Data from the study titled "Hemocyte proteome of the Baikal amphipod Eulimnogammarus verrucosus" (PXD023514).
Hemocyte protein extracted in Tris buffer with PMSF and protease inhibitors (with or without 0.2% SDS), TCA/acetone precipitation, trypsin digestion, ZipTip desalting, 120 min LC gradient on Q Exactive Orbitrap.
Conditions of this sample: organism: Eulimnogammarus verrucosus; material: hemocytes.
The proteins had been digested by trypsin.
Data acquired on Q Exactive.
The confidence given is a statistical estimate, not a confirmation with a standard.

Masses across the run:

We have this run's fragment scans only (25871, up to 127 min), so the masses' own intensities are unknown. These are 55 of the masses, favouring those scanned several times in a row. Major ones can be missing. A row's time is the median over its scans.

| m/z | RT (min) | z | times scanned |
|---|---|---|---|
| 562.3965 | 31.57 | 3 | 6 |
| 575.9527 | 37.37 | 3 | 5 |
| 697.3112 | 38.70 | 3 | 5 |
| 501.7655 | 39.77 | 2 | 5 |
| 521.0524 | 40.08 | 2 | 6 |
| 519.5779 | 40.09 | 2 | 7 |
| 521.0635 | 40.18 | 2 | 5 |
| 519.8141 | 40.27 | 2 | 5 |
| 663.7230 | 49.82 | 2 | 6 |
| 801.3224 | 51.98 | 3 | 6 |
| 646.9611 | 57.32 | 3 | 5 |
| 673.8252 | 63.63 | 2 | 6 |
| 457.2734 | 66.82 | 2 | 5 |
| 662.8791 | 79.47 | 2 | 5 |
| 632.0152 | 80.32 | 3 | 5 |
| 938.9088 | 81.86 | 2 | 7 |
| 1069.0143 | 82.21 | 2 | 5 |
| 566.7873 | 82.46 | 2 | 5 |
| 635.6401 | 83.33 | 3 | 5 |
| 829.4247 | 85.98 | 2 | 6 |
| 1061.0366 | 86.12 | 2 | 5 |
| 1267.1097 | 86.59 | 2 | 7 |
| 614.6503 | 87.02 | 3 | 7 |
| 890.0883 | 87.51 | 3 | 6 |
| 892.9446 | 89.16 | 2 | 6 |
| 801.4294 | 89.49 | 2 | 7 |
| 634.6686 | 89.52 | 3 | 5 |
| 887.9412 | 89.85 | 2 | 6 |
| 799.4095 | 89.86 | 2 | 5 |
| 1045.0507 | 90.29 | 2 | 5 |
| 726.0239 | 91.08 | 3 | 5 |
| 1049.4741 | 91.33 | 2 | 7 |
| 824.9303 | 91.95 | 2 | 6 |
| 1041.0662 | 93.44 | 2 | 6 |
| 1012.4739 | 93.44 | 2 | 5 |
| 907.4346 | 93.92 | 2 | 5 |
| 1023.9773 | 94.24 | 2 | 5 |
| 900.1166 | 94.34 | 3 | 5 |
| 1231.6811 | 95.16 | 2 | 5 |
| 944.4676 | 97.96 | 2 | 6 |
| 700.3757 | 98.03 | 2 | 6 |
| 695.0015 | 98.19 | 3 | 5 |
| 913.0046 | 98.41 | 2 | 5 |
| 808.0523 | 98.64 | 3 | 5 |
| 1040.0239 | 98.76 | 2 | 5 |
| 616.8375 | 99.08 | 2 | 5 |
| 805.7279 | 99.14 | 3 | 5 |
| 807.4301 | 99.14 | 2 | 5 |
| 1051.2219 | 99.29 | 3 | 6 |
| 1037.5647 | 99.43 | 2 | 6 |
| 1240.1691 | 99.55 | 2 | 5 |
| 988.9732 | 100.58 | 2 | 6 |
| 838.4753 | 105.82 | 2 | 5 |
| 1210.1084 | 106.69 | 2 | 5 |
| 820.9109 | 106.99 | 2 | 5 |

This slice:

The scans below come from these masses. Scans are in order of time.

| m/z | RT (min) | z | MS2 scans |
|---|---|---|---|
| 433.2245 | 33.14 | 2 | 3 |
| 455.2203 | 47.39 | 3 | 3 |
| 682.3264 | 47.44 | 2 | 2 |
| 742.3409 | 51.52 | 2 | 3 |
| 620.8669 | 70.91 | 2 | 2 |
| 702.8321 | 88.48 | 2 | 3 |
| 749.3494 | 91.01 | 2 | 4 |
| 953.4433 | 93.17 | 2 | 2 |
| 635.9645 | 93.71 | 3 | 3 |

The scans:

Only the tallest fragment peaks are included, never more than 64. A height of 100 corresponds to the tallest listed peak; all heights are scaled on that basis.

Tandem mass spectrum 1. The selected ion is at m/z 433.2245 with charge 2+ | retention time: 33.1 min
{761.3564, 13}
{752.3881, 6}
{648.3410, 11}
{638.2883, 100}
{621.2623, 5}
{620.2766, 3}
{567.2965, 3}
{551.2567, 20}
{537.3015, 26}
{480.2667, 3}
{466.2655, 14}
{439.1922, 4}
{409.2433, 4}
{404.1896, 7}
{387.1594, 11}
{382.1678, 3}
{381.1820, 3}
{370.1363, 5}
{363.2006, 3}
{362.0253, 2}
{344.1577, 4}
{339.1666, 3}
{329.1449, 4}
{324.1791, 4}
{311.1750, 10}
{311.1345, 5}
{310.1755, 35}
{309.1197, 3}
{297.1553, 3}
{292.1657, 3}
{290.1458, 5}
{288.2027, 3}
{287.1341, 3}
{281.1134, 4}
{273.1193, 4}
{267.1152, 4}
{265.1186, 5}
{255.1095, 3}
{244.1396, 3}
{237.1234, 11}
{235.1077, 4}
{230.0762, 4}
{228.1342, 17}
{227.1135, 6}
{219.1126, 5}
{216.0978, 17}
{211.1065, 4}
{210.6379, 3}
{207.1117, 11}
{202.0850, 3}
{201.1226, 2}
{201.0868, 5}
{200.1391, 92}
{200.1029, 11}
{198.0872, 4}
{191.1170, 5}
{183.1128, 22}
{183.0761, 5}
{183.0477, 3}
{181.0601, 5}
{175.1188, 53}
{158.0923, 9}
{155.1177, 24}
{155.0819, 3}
Interpreted peaks: b2-NH3 (183.0761), b2 (200.1029), y2-H2O (292.1657), y2 (310.1755), b3-H2O (311.1345), b3 (329.1449), b4-H2O (382.1678), y3 (409.2433), b5-H2O (439.1922), y4 (466.2655), y5 (537.3015)
Sequences that fit:
  AQEAGVYK (fair)

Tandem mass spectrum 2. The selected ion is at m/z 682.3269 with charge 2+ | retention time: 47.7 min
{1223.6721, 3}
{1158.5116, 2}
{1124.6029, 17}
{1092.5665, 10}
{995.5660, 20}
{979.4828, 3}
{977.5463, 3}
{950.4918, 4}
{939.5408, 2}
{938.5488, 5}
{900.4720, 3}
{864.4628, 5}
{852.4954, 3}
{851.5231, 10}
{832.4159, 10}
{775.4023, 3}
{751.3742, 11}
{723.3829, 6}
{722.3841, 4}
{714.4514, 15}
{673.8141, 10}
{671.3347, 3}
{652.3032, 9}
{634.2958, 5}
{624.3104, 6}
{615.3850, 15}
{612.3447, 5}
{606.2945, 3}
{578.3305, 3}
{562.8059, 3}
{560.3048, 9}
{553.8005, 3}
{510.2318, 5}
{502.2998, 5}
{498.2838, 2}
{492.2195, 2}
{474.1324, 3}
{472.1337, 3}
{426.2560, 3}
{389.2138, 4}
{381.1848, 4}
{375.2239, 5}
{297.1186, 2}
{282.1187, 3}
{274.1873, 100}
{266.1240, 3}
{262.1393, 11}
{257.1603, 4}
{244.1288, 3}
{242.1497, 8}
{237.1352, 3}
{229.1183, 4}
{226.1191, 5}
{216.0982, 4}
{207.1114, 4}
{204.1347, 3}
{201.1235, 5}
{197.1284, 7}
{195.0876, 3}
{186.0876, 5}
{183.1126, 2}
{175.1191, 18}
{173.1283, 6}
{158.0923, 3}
Interpreted peaks: y1-NH3 (158.0923), y1 (175.1191), precursor-NH3²⁺ (673.8141)
Sequences that fit:
  REEELAQAMMR (tentative)

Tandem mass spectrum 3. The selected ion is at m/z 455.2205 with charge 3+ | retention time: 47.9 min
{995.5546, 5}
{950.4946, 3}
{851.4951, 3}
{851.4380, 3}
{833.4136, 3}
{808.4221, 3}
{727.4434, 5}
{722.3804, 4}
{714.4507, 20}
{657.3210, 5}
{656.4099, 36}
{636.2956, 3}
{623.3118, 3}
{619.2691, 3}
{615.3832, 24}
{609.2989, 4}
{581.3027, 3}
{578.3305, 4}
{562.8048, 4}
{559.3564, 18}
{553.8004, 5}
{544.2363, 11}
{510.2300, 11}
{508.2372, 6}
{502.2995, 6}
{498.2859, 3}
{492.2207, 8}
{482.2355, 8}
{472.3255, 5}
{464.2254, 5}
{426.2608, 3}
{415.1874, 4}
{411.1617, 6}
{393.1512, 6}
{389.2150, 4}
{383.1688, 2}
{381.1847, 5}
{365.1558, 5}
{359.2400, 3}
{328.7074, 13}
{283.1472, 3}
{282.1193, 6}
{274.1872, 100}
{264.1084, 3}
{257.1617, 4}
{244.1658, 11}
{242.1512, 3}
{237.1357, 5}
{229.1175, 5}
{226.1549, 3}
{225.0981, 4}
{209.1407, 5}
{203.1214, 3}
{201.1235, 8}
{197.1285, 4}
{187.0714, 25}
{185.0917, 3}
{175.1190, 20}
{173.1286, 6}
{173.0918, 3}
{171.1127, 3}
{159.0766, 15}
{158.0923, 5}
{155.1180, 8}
Interpreted peaks: y1-NH3 (158.0923), y1 (175.1190), b4-NH3²⁺ (264.1084), b8²⁺ (464.2254), y4 (508.2372), b4 (544.2363), y5-NH3 (619.2691), y5 (636.2956), b5 (657.3210)
Sequences that fit:
  REEELAQAMMR (good)

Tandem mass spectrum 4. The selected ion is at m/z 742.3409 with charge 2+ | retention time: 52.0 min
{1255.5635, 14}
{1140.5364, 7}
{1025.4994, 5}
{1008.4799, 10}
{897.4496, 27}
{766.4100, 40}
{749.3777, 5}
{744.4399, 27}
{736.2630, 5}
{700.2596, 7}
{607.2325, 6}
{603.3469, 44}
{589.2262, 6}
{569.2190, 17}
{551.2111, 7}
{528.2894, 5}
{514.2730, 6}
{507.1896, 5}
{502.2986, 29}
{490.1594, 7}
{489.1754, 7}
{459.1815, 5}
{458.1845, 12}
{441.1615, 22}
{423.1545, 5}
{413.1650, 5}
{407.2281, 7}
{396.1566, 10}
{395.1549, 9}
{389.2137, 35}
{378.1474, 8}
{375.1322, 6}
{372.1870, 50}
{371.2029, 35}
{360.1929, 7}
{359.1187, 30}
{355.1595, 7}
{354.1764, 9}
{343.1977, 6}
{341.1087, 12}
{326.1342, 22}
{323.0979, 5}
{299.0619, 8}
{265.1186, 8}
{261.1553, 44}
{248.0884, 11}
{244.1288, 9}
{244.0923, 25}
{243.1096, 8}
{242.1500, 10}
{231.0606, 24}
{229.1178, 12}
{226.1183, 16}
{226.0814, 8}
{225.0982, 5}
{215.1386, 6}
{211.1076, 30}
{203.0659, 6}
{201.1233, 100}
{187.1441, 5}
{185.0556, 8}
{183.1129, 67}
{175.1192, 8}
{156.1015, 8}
Interpreted peaks: TI-CO internal (187.1441), a2 (201.1233), DD-CO internal (203.0659), b2-H2O (211.1076), TI internal (215.1386), b2 (229.1178), DD internal (231.0606), IQ internal (242.1500), QN internal (243.1096), DQ internal (244.0923), y2-NH3 (244.1288), y2 (261.1553), YT internal (265.1186), b3-H2O (326.1342), TIQ internal (343.1977), DDQ internal (359.1187), y3-H2O (371.2029), y3-NH3 (372.1870), DQM internal (375.1322), MYT-H2O internal (378.1474), y3 (389.2137), MYT internal (396.1566), b4-H2O (441.1615), VDDQ internal (458.1845), DDQM internal (490.1594), y4 (502.2986), b5-H2O (569.2190), y5 (603.3469), b6-H2O (700.2596), y6-NH3 (749.3777), y6 (766.4100), y7 (897.4496), y8-NH3 (1008.4799), y8 (1025.4994), y9 (1140.5364), y10 (1255.5635)
Sequences that fit:
  EVDDQMYTIQNK (firm)

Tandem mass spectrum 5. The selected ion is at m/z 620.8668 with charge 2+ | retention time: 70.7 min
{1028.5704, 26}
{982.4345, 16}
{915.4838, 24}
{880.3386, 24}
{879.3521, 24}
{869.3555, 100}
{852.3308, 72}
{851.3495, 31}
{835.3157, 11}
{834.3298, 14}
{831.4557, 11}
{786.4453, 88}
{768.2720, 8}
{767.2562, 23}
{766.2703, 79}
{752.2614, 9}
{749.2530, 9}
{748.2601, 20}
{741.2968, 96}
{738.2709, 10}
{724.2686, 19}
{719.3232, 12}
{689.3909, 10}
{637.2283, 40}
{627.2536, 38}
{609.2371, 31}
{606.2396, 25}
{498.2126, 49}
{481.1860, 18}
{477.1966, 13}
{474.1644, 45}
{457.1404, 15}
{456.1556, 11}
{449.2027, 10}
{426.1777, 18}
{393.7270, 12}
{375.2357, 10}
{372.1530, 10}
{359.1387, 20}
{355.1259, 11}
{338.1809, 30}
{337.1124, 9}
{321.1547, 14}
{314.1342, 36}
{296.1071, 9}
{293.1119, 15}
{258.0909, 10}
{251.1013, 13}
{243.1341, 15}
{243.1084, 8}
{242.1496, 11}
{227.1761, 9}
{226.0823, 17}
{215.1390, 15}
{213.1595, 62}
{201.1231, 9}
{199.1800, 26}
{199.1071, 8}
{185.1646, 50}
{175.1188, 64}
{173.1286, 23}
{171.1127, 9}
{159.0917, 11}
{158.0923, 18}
Interpreted peaks: y1-NH3 (158.0923), y1 (175.1188), a2 (185.1646), b2 (213.1595), EPS internal (314.1342), y3 (375.2357), y7²⁺ (393.7270), y6 (689.3909), y7 (786.4453), y8 (915.4838), y9 (1028.5704)
Sequences that fit:
  VLIEPSINSLR (firm)

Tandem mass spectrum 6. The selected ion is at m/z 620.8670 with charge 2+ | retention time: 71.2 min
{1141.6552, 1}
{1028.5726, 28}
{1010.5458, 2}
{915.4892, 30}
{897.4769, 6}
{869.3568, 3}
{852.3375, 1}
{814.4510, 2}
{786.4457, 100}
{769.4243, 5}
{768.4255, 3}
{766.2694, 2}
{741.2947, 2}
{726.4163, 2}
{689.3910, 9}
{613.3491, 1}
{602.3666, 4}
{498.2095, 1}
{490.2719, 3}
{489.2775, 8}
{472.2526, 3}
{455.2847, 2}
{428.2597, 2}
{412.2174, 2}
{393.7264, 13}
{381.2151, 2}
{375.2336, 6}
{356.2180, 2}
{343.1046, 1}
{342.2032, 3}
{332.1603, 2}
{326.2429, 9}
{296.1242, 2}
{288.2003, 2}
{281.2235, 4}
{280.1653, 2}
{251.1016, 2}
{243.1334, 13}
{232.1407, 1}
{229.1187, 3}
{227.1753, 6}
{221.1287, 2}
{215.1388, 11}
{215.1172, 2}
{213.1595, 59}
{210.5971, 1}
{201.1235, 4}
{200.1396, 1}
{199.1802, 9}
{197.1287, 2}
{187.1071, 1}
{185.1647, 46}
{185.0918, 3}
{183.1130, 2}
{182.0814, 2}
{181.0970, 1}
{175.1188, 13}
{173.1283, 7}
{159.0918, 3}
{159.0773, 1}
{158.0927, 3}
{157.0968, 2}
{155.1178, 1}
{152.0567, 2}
The same precursor as scan 5. The peaks in common include scan 5's b2, y1, y3, y6, y7, y7²⁺, y8 and y9.
Interpreted peaks: PS-CO internal (157.0968), y1-NH3 (158.0927), SI-CO internal (173.1283), y1 (175.1188), SI-H2O internal (183.1130), PS internal (185.0918), a2 (185.1647), LI-CO internal (199.1802), SI internal (201.1235), b2 (213.1595), IE-CO internal (215.1388), LI internal (227.1753), IE internal (243.1334), y2 (288.2003), b3 (326.2429), LIE internal (356.2180), y3 (375.2336), y7²⁺ (393.7264), PSIN internal (412.2174), b4 (455.2847), y4-NH3 (472.2526), y4 (489.2775), y5 (602.3666), y6 (689.3910), y7-NH3 (769.4243), y7 (786.4457), y8-H2O (897.4769), y8 (915.4892), y9 (1028.5726), y10 (1141.6552)
Sequences that fit:
  VLIEPSINSLR (firm)

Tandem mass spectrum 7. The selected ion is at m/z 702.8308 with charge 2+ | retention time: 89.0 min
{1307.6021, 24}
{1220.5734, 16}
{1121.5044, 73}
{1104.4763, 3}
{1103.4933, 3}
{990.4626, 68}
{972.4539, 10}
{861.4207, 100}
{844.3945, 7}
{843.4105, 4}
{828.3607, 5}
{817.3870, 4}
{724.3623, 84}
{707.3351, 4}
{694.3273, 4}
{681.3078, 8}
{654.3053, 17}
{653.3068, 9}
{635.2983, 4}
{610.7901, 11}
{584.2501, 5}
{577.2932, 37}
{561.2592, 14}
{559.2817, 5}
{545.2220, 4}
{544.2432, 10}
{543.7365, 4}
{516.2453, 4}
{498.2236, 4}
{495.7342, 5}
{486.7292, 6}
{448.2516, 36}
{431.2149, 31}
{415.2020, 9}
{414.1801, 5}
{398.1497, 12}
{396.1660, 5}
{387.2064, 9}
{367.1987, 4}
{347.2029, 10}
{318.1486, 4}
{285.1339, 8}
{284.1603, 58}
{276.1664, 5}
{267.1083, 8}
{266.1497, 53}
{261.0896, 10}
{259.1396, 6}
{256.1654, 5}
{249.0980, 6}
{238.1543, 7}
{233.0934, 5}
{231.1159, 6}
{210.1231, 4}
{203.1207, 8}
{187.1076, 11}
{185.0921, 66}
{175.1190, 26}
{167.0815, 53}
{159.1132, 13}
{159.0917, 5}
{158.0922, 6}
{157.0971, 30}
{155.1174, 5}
Interpreted peaks: a2 (157.0971), y1-NH3 (158.0922), SV-CO internal (159.1132), b2-H2O (167.0815), y1 (175.1190), b2 (185.0921), SV internal (187.1076), VM-CO internal (203.1207), VM internal (231.1159), ME-CO internal (233.0934), EH-H2O internal (249.0980), a3 (256.1654), y2-NH3 (259.1396), ME internal (261.0896), b3-H2O (266.1497), EH internal (267.1083), y2 (276.1664), b3 (284.1603), HF internal (285.1339), SVM internal (318.1486), y3 (347.2029), a4 (387.2064), EHF-H2O internal (396.1660), MEH internal (398.1497), EHF internal (414.1801), b4 (415.2020), y7²⁺ (431.2149), y4 (448.2516), y8-H2O²⁺ (486.7292), y8²⁺ (495.7342), a5 (516.2453), b5 (544.2432), y5-H2O (559.2817), y9²⁺ (561.2592), y5 (577.2932), y10²⁺ (610.7901), a6 (653.3068), y11²⁺ (654.3053), b6 (681.3078), y6-NH3 (707.3351), y6 (724.3623), y7-H2O (843.4105), y7-NH3 (844.3945), y7 (861.4207), y8-H2O (972.4539), y8 (990.4626), y9-H2O (1103.4933), y9-NH3 (1104.4763), y9 (1121.5044), y10 (1220.5734), y11 (1307.6021)
Sequences that fit:
  PSVMEHFETATR (firm)

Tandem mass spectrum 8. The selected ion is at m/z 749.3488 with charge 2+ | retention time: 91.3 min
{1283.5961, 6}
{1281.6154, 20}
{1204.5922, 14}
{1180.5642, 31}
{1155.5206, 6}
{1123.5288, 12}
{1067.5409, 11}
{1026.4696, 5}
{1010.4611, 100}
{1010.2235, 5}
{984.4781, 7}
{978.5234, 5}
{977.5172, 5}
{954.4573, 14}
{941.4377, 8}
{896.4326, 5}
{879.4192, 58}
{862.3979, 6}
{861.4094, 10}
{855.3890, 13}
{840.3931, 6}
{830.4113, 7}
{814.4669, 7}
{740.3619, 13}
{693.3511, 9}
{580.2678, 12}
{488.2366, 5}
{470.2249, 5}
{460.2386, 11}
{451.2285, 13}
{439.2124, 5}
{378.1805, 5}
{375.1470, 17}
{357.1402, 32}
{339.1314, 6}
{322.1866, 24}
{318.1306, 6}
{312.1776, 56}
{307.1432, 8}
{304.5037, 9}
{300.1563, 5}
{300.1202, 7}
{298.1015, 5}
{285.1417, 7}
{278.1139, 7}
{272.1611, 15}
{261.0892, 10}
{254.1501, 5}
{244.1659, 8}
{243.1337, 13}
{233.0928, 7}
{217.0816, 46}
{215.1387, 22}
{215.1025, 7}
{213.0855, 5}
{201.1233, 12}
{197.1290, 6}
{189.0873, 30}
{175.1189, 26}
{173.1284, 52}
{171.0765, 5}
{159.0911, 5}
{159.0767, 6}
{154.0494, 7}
Interpreted peaks: no ion series assigned
Sequences that fit: no confident match

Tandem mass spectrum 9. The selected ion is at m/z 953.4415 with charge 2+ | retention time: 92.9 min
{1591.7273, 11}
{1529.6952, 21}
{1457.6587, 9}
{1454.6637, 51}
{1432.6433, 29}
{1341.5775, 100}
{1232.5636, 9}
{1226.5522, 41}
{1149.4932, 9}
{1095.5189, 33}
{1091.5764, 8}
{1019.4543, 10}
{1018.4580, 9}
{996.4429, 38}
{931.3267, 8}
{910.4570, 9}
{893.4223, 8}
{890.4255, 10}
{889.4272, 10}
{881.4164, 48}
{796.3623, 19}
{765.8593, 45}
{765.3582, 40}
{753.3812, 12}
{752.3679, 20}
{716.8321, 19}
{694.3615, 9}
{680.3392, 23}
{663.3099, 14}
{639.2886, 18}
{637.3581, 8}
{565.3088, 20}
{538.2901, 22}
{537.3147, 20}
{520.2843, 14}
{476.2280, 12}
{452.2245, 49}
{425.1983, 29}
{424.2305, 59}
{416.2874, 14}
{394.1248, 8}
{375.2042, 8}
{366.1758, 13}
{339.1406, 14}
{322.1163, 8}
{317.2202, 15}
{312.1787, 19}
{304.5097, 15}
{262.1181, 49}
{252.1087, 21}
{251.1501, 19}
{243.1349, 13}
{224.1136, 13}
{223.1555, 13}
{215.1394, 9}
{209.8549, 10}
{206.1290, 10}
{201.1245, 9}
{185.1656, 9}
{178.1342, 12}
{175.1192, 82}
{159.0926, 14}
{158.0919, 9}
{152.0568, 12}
Interpreted peaks: y1-NH3 (158.0919), imm. W (159.0926), y1 (175.1192), b2 (201.1245), SNH internal (339.1406), a4 (424.2305), b4 (452.2245), y3 (476.2280), y4 (639.2886), y5 (752.3679), y12²⁺ (796.3623), y6 (881.4164), y7 (996.4429), y8 (1095.5189), y9 (1226.5522), y11 (1454.6637), y12 (1591.7273)
Sequences that fit:
  LSNHMPMVDELYWDR (good)

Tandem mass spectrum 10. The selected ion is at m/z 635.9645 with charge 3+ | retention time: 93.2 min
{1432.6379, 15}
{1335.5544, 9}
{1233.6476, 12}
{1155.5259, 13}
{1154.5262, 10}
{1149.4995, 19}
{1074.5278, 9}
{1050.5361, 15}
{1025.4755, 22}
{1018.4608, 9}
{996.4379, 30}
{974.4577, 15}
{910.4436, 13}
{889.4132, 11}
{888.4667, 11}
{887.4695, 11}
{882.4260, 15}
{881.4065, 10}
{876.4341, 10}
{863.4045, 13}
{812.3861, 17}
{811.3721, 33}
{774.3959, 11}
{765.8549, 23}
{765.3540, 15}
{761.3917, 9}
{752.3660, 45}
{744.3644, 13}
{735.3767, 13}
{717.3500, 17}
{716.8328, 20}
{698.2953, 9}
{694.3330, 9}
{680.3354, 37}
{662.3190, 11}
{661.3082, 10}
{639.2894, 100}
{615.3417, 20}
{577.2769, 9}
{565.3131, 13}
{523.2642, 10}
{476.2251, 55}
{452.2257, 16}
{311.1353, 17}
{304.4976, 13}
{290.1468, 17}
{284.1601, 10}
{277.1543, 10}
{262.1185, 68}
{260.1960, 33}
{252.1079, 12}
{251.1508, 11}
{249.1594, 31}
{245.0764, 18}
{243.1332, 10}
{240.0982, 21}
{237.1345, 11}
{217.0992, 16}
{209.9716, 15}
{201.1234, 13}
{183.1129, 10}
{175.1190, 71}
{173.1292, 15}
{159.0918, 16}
The same neutral mass as scan 9, at another charge and at about the same time. Shared peaks include scan 9's b2, b4, y1, y3, y4, y5, y6 and y7.
Interpreted peaks: imm. W (159.0918), a2 (173.1292), y1 (175.1190), b2-H2O (183.1129), b2 (201.1234), y2 (290.1468), b4 (452.2257), y3 (476.2251), y4 (639.2894), b6-H2O (662.3190), y5 (752.3660), b7 (811.3721), y6-H2O (863.4045), y6 (881.4065), b8 (910.4436), y7 (996.4379)
Sequences that fit:
  LSNHMPMVDELYWDR (good)

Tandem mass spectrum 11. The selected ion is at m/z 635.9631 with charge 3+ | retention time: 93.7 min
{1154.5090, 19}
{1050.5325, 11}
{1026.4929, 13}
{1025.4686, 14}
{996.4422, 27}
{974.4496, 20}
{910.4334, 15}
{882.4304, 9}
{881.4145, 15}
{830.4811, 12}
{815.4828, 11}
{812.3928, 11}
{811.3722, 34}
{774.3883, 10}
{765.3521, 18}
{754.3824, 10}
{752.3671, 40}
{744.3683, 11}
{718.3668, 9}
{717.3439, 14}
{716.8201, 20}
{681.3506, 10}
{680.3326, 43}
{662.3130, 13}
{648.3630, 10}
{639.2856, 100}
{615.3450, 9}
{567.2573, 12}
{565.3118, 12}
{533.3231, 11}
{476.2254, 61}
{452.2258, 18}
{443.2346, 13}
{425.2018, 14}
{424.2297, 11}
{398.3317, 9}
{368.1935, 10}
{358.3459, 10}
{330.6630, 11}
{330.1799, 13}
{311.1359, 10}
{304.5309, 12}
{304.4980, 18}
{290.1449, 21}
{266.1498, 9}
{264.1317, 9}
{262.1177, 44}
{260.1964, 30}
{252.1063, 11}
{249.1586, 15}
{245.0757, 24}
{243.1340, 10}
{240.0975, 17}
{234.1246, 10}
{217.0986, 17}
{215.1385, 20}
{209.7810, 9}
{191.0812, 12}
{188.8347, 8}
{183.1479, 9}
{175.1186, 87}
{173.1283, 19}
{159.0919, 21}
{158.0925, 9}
Same neutral mass as scan 9, at another charge. The peaks in common include that scan's b4, y1, y3, y4, y5, y6 and y7.
Interpreted peaks: y1-NH3 (158.0925), imm. W (159.0919), a2 (173.1283), y1 (175.1186), EL-CO internal (215.1385), EL internal (243.1340), DE internal (245.0757), y2 (290.1449), a4 (424.2297), b4 (452.2258), y3 (476.2254), y4 (639.2856), y10²⁺ (662.3130), y5 (752.3671), b7 (811.3722), y6 (881.4145), a8 (882.4304), b8 (910.4334), y7 (996.4422), b9 (1025.4686), b10 (1154.5090)
Sequences that fit:
  LSNHMPMVDELYWDR (good)

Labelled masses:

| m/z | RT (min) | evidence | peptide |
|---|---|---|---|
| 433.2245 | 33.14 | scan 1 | AQEAGVYK (uncertain) |
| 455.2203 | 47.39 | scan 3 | REEELAQAMMR |
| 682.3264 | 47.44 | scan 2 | REEELAQAMMR (uncertain) |
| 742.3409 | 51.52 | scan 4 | EVDDQMYTIQNK |
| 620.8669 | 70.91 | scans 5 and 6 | VLIEPSINSLR |
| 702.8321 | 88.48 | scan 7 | PSVMEHFETATR |
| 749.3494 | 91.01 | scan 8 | no label |
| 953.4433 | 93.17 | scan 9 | LSNHMPMVDELYWDR |
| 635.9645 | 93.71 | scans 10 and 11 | LSNHMPMVDELYWDR |